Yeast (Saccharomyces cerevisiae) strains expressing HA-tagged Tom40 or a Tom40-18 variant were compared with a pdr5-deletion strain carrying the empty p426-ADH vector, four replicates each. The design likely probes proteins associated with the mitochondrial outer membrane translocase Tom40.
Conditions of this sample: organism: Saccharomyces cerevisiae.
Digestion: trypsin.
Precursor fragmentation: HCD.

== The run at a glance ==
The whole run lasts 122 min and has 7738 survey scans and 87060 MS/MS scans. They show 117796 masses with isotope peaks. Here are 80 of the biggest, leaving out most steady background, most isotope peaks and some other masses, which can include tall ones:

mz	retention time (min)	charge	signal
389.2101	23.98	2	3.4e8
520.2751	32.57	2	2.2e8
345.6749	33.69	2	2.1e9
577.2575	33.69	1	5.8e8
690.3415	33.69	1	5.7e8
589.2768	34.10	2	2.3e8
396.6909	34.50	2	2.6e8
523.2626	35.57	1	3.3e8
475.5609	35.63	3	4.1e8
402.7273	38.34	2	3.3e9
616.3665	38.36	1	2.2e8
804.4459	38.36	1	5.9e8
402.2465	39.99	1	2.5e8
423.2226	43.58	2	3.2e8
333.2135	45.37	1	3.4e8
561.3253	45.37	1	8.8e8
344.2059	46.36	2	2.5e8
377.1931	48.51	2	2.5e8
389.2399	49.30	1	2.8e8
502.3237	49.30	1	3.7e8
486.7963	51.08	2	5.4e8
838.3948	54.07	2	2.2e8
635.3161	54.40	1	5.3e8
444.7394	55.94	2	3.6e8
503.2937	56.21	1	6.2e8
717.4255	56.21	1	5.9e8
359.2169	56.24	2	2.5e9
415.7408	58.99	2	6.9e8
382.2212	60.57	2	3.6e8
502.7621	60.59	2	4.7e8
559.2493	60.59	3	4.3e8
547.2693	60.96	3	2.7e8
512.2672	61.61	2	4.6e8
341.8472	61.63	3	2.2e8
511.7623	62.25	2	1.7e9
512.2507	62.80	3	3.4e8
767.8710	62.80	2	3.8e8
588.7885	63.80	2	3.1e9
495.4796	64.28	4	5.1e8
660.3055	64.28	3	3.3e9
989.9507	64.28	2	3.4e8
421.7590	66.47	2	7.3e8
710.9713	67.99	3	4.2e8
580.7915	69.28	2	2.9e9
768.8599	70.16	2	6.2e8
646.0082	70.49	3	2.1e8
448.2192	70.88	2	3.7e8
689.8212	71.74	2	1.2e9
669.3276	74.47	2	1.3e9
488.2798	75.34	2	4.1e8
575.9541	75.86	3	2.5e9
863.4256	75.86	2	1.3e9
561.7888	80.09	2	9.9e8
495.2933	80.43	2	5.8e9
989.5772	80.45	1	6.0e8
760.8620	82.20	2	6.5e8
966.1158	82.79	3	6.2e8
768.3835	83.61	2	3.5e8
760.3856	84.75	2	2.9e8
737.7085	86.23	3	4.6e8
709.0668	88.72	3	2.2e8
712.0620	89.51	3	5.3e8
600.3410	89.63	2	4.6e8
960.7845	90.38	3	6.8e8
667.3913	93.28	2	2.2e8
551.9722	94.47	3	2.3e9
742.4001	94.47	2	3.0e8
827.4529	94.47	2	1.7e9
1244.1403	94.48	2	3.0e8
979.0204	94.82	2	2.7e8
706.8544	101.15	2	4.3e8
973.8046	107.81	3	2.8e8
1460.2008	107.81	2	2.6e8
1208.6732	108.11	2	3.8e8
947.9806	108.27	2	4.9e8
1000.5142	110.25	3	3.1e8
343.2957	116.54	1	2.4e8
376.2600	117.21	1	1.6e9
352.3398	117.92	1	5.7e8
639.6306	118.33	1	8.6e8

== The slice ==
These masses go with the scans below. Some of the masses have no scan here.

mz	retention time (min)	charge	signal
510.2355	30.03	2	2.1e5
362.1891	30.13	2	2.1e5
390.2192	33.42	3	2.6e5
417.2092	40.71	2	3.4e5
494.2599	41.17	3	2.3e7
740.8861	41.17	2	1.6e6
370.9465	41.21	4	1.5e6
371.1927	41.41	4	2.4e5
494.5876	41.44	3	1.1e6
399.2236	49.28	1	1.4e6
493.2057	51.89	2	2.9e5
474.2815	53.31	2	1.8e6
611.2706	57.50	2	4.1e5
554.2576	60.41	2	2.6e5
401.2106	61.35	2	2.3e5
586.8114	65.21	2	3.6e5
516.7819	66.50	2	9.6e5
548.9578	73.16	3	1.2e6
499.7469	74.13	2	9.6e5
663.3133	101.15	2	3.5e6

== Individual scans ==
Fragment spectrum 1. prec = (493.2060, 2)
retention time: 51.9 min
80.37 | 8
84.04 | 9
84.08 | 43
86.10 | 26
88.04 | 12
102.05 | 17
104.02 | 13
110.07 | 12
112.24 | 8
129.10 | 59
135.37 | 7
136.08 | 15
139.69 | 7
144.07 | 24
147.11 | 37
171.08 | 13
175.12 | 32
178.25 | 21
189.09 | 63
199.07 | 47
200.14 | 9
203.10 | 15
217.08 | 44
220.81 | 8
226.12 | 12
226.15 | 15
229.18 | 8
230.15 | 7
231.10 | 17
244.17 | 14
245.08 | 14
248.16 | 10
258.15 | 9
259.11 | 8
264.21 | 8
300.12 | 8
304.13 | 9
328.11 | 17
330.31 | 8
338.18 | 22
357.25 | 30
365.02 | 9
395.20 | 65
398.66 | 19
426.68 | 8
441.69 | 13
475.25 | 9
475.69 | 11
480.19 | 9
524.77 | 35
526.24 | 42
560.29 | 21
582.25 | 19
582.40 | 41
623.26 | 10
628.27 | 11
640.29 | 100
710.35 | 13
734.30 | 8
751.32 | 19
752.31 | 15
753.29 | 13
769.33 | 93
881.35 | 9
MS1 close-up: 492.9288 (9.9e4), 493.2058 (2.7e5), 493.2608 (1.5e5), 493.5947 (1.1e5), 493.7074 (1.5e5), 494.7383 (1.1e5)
Possible identities:
1. DTENMGYR - 0.99
Peak annotations:
175.12,y1
338.18,y2
395.20,y3
526.24,y4
640.29,y5
769.33,y6
217.08,b2
623.26,y5-NH3
751.32,y6-H2O
199.07,b2-H2O
328.11,b3-H2O
88.04,a1
189.09,a2
203.10,int TE-CO
231.10,int TE
84.04,immonium E-H2O
102.05,immonium E
136.08,immonium Y

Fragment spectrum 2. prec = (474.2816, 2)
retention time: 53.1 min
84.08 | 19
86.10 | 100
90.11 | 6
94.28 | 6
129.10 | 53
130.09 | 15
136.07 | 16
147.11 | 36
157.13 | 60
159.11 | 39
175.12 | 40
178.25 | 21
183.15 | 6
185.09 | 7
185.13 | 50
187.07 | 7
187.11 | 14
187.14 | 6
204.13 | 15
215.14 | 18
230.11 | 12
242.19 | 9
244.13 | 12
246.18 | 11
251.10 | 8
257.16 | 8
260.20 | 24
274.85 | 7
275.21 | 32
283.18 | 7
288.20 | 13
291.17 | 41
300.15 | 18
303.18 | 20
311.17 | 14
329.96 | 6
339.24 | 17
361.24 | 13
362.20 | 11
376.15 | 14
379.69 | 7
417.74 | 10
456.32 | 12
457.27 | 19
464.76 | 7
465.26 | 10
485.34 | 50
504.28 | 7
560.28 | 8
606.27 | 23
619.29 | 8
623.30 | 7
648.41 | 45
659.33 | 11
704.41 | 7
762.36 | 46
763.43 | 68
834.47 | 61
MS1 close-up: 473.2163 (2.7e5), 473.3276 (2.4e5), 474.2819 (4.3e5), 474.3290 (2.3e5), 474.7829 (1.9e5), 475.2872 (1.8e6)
Possible identities:
1. LADYPIKK - 0.99
Peak annotations:
147.11,y1
275.21,y2
485.34,y4
648.41,y5
763.43,y6
834.47,y7
417.74,y7^2+
185.13,b2
300.15,b3
560.28,b5
129.10,y1-H2O
130.09,y1-NH3
157.13,a2
187.07,int AD
242.19,int IK
339.24,int PIK
376.15,int DYP
84.08,immonium K-NH3
86.10,immonium L/I
136.07,immonium Y

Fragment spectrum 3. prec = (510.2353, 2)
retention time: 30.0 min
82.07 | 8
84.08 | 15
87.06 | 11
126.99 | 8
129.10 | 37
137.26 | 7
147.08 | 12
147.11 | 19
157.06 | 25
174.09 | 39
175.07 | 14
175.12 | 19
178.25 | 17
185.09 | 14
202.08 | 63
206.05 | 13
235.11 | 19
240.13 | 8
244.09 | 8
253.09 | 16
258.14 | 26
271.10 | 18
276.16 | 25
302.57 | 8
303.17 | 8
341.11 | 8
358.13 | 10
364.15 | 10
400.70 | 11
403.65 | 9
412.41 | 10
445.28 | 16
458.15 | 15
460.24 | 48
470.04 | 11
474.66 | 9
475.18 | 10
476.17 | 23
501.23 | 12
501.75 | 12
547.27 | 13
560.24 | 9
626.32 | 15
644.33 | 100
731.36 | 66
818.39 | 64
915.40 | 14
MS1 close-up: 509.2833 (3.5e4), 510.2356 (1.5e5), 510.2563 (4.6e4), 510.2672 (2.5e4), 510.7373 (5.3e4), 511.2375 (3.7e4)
Possible identities:
1. NSSSPSPSEK - 0.99
Peak annotations:
147.11,y1
276.16,y2
460.24,y4
547.27,y5
644.33,y6
731.36,y7
818.39,y8
202.08,b2
129.10,y1-H2O
258.14,y2-H2O
626.32,y6-H2O
400.70,y8-H2O^2+
271.10,b3-H2O
358.13,b4-H2O
87.06,a1
174.09,a2
501.23,prec-H2O^2+
147.08,int SS-CO
157.06,int SS-H2O
175.07,int SS
185.09,int SP
84.08,immonium K-NH3

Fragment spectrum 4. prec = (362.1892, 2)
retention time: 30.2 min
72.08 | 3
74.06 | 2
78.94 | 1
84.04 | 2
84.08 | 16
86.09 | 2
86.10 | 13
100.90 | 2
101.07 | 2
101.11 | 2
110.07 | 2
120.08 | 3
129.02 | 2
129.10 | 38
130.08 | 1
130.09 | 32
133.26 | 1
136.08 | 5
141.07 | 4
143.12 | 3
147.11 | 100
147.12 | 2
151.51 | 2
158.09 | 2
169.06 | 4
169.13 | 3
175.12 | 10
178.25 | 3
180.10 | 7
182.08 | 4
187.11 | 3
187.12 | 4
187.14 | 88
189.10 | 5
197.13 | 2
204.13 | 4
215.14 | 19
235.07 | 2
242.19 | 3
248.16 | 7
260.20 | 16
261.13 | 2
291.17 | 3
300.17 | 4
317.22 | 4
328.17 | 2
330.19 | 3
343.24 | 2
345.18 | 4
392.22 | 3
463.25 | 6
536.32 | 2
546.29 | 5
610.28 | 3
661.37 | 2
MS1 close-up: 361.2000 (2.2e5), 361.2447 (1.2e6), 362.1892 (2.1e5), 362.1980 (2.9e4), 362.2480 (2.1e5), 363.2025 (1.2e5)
Possible identities:
1. LM[Oxidation]ATSGK - 0.99
Peak annotations:
147.11,y1
204.13,y2
291.17,y3
392.22,y4
463.25,y5
610.28,y6
261.13,b2
129.10,y1-H2O
130.09,y1-NH3
187.11,y2-NH3
197.13,b2-CH4SO
330.19,prec-CH4SO^2+
74.06,immonium T
84.08,immonium K-NH3
86.10,immonium L/I
101.11,immonium K

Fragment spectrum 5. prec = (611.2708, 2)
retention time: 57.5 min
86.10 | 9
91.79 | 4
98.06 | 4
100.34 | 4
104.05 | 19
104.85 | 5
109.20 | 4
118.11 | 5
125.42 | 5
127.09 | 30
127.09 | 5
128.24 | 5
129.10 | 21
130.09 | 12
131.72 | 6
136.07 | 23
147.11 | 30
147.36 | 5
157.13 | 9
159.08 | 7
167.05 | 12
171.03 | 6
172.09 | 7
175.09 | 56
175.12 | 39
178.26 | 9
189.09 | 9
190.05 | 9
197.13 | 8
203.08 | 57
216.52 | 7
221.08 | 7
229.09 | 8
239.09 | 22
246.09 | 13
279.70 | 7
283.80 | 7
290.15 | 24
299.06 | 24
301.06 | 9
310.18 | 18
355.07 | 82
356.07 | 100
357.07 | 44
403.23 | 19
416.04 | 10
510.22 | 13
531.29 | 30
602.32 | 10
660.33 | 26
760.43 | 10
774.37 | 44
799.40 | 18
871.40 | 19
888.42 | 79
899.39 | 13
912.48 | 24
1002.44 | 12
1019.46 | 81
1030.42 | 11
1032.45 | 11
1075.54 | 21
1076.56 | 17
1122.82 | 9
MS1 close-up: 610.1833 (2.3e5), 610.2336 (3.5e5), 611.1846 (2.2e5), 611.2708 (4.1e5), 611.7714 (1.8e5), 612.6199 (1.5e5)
Possible identities:
1. AMMNNEQIDR - 0.99
Peak annotations:
175.12,y1
290.15,y2
403.23,y3
531.29,y4
660.33,y5
774.37,y6
888.42,y7
1019.46,y8
203.08,b2
871.40,y7-NH3
1002.44,y8-NH3
175.09,a2
246.09,int MN
86.10,immonium L/I
104.05,immonium M

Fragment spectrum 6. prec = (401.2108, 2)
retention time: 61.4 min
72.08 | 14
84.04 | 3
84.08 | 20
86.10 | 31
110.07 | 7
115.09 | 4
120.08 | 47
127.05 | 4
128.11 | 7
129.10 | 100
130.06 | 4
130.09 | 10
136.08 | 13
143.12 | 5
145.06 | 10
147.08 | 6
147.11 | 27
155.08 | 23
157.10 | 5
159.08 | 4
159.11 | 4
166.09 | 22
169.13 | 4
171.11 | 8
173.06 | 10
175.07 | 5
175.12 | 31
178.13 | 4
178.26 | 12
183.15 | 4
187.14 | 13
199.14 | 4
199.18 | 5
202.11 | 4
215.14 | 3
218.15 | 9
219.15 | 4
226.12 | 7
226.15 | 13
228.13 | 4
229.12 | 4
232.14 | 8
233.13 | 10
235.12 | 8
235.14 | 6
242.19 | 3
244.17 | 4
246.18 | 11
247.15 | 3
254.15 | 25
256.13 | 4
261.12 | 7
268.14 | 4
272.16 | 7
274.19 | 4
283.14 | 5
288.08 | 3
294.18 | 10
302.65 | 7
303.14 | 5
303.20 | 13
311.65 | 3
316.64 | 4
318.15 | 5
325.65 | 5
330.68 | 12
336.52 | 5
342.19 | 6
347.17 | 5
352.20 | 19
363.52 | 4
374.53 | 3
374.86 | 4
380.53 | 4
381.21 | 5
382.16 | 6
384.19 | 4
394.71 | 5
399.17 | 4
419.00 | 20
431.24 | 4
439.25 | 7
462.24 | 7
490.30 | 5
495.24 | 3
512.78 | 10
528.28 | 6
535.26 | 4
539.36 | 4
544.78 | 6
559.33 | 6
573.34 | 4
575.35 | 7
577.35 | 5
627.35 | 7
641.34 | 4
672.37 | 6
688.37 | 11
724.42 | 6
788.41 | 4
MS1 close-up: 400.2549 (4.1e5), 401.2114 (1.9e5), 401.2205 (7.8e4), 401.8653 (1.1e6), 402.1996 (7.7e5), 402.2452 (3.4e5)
Possible identities:
1. SSVFYAK - 0.90
Peak annotations:
147.11,y1
218.15,y2
381.21,y3
528.28,y4
627.35,y5
175.07,b2
129.10,y1-H2O
130.09,y1-NH3
256.13,b3-H2O
147.08,a2
72.08,immonium V
84.08,immonium K-NH3
120.08,immonium F
136.08,immonium Y

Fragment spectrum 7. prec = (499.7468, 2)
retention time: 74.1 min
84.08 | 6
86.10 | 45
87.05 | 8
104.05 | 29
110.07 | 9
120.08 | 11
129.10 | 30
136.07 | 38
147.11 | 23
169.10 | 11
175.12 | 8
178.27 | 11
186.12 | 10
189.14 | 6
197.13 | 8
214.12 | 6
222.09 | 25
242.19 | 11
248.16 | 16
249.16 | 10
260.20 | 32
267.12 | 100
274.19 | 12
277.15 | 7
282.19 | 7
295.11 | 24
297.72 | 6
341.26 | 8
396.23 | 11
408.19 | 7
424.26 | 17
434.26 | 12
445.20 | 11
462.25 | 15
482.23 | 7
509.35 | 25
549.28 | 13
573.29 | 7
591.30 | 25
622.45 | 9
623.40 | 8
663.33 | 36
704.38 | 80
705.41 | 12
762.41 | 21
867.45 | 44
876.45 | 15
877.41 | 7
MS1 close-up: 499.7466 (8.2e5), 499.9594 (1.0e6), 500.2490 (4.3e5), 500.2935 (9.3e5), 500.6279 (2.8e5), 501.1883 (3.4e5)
Possible identities:
1. MYLESDLK - 0.99
Peak annotations:
147.11,y1
260.20,y2
462.25,y4
591.30,y5
704.38,y6
867.45,y7
295.11,b2
408.19,b3
129.10,y1-H2O
242.19,y2-H2O
573.29,y5-H2O
267.12,a2
249.16,int YL-CO
277.15,int YL
84.08,immonium K-NH3
86.10,immonium L/I
104.05,immonium M
136.07,immonium Y

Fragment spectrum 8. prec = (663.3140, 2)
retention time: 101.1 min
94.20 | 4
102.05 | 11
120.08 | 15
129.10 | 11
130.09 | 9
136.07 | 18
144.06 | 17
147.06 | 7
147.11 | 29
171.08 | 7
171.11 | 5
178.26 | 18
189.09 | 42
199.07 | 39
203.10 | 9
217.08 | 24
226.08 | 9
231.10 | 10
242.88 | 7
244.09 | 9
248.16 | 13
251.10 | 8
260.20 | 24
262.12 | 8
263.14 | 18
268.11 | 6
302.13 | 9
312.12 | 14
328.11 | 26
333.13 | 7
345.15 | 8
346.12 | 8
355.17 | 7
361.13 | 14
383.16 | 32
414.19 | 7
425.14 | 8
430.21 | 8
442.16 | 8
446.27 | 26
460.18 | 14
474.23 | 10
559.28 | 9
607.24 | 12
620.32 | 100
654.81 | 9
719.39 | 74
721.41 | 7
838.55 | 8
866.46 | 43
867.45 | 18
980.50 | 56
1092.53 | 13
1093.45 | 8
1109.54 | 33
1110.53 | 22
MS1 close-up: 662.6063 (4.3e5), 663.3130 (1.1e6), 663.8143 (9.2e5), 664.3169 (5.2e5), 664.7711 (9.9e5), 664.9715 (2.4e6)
Possible identities:
1. DTENFVC[+71.0371]WLK - 0.90
Peak annotations:
147.11,y1
260.20,y2
446.27,y3
620.32,y4
719.39,y5
866.46,y6
980.50,y7
1109.54,y8
217.08,b2
346.12,b3
607.24,b5
129.10,y1-H2O
130.09,y1-NH3
1092.53,y8-NH3
199.07,b2-H2O
328.11,b3-H2O
442.16,b4-H2O
189.09,a2
654.81,prec-NH3^2+
203.10,int TE-CO
226.08,int EN-H2O
231.10,int TE
244.09,int EN
262.12,int NF
102.05,immonium E
120.08,immonium F

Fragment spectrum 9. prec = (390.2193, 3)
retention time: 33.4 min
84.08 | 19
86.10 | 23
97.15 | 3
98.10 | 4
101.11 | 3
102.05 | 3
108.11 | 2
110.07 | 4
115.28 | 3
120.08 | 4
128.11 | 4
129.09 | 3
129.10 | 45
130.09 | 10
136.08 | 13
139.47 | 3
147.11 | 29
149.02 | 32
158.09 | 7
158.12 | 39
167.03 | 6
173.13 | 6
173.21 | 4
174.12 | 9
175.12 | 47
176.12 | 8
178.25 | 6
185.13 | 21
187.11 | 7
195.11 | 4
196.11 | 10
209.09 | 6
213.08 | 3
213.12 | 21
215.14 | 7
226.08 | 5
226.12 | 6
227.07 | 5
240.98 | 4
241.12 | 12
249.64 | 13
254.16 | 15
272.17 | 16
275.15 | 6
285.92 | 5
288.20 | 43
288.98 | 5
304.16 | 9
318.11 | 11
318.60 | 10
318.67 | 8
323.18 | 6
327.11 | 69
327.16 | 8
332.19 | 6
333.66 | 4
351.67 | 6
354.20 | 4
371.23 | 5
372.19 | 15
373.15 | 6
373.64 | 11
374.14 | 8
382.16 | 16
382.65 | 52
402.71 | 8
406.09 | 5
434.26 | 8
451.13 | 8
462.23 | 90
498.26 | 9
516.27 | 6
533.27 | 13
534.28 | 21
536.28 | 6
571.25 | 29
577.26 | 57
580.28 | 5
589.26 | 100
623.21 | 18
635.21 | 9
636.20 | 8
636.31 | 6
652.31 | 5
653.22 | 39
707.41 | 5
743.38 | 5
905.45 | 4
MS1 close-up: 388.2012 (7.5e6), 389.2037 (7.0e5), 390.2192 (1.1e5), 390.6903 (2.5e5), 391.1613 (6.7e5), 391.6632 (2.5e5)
Possible identities:
1. RPHASSVSTVK - 0.99
Peak annotations:
147.11,y1
174.12,y3^2+
434.26,y4
354.20,y7^2+
254.16,b2
196.11,b3^2+
275.15,b5^2+
636.31,b6
318.67,b6^2+
462.23,b9^2+
129.10,y1-H2O
130.09,y1-NH3
498.26,y10-NH3^2+
187.11,b3-H2O^2+
402.71,b8-H2O^2+
905.45,b9-H2O
84.08,immonium K-NH3
101.11,immonium K
110.07,immonium H

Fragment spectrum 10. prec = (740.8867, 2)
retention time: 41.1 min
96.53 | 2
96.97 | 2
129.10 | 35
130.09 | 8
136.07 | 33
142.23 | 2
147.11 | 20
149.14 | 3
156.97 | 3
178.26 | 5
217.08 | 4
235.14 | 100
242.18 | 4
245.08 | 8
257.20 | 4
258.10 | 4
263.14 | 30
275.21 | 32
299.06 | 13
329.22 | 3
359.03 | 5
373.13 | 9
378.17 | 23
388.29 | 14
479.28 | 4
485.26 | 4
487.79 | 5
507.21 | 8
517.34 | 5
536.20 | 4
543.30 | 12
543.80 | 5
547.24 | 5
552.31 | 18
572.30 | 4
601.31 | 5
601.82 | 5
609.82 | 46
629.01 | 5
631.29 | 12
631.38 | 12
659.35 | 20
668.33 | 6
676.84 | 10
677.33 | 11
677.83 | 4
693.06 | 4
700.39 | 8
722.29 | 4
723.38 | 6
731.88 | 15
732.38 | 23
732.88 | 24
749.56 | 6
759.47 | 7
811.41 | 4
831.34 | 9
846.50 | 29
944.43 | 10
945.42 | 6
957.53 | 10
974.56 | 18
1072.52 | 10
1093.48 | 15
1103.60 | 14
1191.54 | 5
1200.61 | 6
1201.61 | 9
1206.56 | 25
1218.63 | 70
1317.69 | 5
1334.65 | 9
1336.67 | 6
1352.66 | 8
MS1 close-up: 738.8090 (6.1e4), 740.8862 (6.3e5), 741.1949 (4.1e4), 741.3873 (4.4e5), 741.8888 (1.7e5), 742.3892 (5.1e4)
Possible identities:
1. YVDEQSKNELKK - 0.99
Peak annotations:
147.11,y1
275.21,y2
388.29,y3
631.38,y5
759.47,y6
846.50,y7
974.56,y8
487.79,y8^2+
1103.60,y9
552.31,y9^2+
1218.63,y10
609.82,y10^2+
1317.69,y11
659.35,y11^2+
263.14,b2
378.17,b3
507.21,b4
722.29,b6
1093.48,b9
547.24,b9^2+
1206.56,b10
1334.65,b11
129.10,y1-H2O
130.09,y1-NH3
257.20,y2-H2O
957.53,y8-NH3
543.30,y9-H2O^2+
543.80,y9-NH3^2+
1200.61,y10-H2O
1201.61,y10-NH3
601.31,y10-NH3^2+
235.14,a2
731.88,prec-H2O^2+
732.38,prec-NH3^2+
217.08,int DE-CO
242.18,int LK
245.08,int DE
373.13,int DEQ
136.07,immonium Y
732.88,prec-NH3^2+ M+1

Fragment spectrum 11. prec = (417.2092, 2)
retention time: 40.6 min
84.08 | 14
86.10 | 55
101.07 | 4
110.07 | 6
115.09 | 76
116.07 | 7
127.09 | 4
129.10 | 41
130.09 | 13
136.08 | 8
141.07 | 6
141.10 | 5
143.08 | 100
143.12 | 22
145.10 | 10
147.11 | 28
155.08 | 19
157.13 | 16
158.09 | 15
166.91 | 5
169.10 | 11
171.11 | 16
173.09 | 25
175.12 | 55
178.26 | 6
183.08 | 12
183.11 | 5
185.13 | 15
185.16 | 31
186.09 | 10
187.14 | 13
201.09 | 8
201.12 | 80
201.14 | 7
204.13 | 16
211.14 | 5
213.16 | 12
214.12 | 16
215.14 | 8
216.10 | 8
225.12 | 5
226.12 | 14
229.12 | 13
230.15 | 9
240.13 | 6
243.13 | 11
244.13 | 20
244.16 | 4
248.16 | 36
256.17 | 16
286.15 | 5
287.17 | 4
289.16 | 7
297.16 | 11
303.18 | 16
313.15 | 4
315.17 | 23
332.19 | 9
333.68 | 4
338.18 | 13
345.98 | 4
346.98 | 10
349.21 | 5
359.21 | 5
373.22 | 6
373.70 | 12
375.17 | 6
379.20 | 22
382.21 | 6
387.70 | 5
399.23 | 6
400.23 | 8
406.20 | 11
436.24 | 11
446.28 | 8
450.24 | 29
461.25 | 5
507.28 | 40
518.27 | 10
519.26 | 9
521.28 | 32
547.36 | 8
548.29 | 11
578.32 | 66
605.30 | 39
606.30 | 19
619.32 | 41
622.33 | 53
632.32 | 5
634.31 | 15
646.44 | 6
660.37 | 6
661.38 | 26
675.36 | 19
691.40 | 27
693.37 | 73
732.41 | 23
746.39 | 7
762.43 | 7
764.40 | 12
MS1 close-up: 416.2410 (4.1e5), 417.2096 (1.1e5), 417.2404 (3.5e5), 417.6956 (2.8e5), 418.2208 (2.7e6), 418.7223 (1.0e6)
Possible identities: none found
Several fragments fit a peptide of similar m/z: AALAASTTK, charge 2, m/z 417.24; its peaks: b2 143.08, y1 147.11, y2 248.16, b3 256.17, y4 436.24, y5 507.28, y6 578.32, y7 691.40, y8 762.43

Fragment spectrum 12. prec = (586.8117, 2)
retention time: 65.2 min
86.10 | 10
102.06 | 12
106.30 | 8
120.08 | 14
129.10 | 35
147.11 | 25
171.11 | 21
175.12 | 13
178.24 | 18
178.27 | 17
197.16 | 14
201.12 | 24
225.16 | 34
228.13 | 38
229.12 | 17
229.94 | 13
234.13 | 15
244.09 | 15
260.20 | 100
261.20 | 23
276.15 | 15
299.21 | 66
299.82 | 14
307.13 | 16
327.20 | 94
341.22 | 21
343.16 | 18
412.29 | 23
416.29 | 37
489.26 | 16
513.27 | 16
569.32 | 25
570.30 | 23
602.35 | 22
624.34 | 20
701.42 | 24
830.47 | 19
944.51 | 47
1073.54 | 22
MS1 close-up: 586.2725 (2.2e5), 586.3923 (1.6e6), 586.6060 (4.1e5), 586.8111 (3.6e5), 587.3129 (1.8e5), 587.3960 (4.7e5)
Possible identities:
1. VENEVLNVEK - 0.99
Peak annotations:
147.11,y1
276.15,y2
489.26,y4
602.35,y5
701.42,y6
830.47,y7
944.51,y8
1073.54,y9
229.12,b2
343.16,b3
129.10,y1-H2O
201.12,a2
327.20,int VLN
86.10,immonium L/I
102.06,immonium E

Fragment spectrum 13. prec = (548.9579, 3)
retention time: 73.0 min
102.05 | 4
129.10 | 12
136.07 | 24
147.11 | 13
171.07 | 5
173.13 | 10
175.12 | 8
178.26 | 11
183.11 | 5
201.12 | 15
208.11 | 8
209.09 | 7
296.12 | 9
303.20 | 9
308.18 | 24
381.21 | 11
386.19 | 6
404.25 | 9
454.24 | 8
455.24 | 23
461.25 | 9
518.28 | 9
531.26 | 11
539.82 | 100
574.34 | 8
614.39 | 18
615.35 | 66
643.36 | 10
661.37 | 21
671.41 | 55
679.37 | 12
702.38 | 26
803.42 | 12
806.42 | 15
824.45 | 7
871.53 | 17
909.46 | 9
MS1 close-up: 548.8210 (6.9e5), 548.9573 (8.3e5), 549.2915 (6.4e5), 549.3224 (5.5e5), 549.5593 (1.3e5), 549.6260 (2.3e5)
Possible identities:
1. EVIHLSYTSPNSGIK - 0.99
Peak annotations:
147.11,y1
404.25,y4
518.28,y5
615.35,y6
308.18,y6^2+
702.38,y7
803.42,y8
679.37,b6
129.10,y1-H2O
461.25,b4-H2O
574.34,b5-H2O
661.37,b6-H2O
102.05,a1
201.12,a2
136.07,immonium Y

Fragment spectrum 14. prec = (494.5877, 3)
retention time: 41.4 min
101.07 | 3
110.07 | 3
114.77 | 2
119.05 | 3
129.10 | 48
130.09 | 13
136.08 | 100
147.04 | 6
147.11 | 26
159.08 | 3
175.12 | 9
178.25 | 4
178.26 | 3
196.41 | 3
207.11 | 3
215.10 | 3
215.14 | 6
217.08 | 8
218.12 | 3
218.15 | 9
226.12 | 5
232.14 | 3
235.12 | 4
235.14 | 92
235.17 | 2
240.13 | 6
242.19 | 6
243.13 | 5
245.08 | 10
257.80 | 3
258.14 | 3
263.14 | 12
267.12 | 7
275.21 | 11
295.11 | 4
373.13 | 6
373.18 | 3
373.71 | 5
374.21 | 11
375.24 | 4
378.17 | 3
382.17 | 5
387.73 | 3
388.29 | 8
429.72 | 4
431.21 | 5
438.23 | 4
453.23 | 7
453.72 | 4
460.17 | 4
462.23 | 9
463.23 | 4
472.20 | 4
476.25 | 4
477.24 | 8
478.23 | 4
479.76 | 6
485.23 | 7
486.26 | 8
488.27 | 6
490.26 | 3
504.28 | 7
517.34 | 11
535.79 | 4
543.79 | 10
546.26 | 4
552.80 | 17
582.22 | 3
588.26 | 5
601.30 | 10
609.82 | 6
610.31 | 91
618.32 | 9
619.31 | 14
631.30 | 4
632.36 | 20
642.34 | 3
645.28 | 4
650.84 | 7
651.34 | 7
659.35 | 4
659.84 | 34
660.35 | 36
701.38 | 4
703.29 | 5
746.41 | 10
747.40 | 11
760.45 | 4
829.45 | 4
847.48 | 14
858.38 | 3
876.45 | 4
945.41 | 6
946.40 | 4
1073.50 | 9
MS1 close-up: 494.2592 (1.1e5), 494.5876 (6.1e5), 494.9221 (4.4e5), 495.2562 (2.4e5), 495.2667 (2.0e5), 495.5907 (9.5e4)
Compared with scan 10, this peptide measures about 0.98 Da heavier. Recurring here: scan 10's b2, b3, y1, y2 and y3. Shifted by that mass, divided by the ion's charge: that scan's y5 to 632.36, y6 to 760.45, y7 to 847.48, y8^2+ to 488.27, y9^2+ to 552.80.
Possible identities:
1. YVDEQSKN[Deamidated]ELKK - 0.99
Peak annotations:
147.11,y1
275.21,y2
388.29,y3
517.34,y4
632.36,y5
760.45,y6
847.48,y7
488.27,y8^2+
552.80,y9^2+
610.31,y10^2+
659.84,y11^2+
263.14,b2
378.17,b3
129.10,y1-H2O
130.09,y1-NH3
479.76,y8-NH3^2+
543.79,y9-H2O^2+
601.30,y10-H2O^2+
650.84,y11-H2O^2+
651.34,y11-NH3^2+
235.14,a2
215.10,int VD
215.14,int EL-CO
217.08,int DE-CO
242.19,int LK
243.13,int EL
245.08,int DE
373.13,int DEQ
460.17,int DEQS
472.20,int VDEQ
101.07,immonium Q
136.08,immonium Y
660.35,y11^2+ M+1

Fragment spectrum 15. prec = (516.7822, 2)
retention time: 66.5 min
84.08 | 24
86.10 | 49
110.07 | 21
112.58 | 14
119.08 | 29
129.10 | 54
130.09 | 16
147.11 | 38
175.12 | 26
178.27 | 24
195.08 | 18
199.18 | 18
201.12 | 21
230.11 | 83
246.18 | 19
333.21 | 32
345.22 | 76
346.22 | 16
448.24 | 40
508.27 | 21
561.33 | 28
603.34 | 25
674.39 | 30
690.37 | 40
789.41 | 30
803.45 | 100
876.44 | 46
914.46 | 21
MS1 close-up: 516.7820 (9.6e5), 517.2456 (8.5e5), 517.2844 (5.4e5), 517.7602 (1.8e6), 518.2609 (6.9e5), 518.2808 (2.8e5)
Possible identities:
1. TQLELN[Deamidated]SVK - 0.99
Peak annotations:
147.11,y1
246.18,y2
333.21,y3
448.24,y4
690.37,y6
803.45,y7
230.11,b2
129.10,y1-H2O
130.09,y1-NH3
508.27,prec-NH3^2+
84.08,immonium K-NH3
86.10,immonium L/I

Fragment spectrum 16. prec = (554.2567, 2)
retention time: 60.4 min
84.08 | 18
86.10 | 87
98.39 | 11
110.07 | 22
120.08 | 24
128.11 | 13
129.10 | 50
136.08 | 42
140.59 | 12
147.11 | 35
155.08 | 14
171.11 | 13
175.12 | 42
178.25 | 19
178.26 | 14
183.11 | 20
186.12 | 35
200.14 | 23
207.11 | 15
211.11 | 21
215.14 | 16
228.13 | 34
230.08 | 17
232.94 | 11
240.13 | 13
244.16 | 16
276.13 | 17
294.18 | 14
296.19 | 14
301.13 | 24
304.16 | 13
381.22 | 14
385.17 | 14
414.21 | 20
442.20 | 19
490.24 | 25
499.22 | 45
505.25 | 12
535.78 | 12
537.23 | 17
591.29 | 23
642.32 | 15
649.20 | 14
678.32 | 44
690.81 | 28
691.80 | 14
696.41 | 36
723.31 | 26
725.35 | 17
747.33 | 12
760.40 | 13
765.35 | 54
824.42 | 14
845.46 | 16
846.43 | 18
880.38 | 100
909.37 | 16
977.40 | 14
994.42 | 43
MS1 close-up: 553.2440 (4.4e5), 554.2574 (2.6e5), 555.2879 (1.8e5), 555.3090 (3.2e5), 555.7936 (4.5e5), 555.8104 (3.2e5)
Possible identities:
1. LNDSSTWER - 0.99
Peak annotations:
175.12,y1
304.16,y2
490.24,y3
591.29,y4
678.32,y5
765.35,y6
880.38,y7
994.42,y8
228.13,b2
747.33,y6-H2O
977.40,y8-NH3
211.11,b2-NH3
200.14,a2
230.08,int ND
86.10,immonium L/I

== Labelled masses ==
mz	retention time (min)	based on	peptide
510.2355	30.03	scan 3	NSSSPSPSEK
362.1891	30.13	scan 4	LM[Oxidation]ATSGK
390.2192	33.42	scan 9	RPHASSVSTVK
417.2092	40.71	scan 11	unassigned
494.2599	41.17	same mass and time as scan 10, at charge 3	YVDEQSKNELKK
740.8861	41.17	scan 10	YVDEQSKNELKK
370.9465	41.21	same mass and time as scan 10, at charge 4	YVDEQSKNELKK
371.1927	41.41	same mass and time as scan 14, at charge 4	YVDEQSKN[Deamidated]ELKK
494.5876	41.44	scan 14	YVDEQSKN[Deamidated]ELKK
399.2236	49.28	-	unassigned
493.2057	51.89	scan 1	DTENMGYR
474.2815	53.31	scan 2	LADYPIKK
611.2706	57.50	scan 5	AMMNNEQIDR
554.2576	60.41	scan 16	LNDSSTWER
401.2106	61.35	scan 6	SSVFYAK
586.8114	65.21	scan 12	VENEVLNVEK
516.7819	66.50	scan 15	TQLELN[Deamidated]SVK
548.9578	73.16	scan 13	EVIHLSYTSPNSGIK
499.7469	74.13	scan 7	MYLESDLK
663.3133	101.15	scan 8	DTENFVC[+71.0371]WLK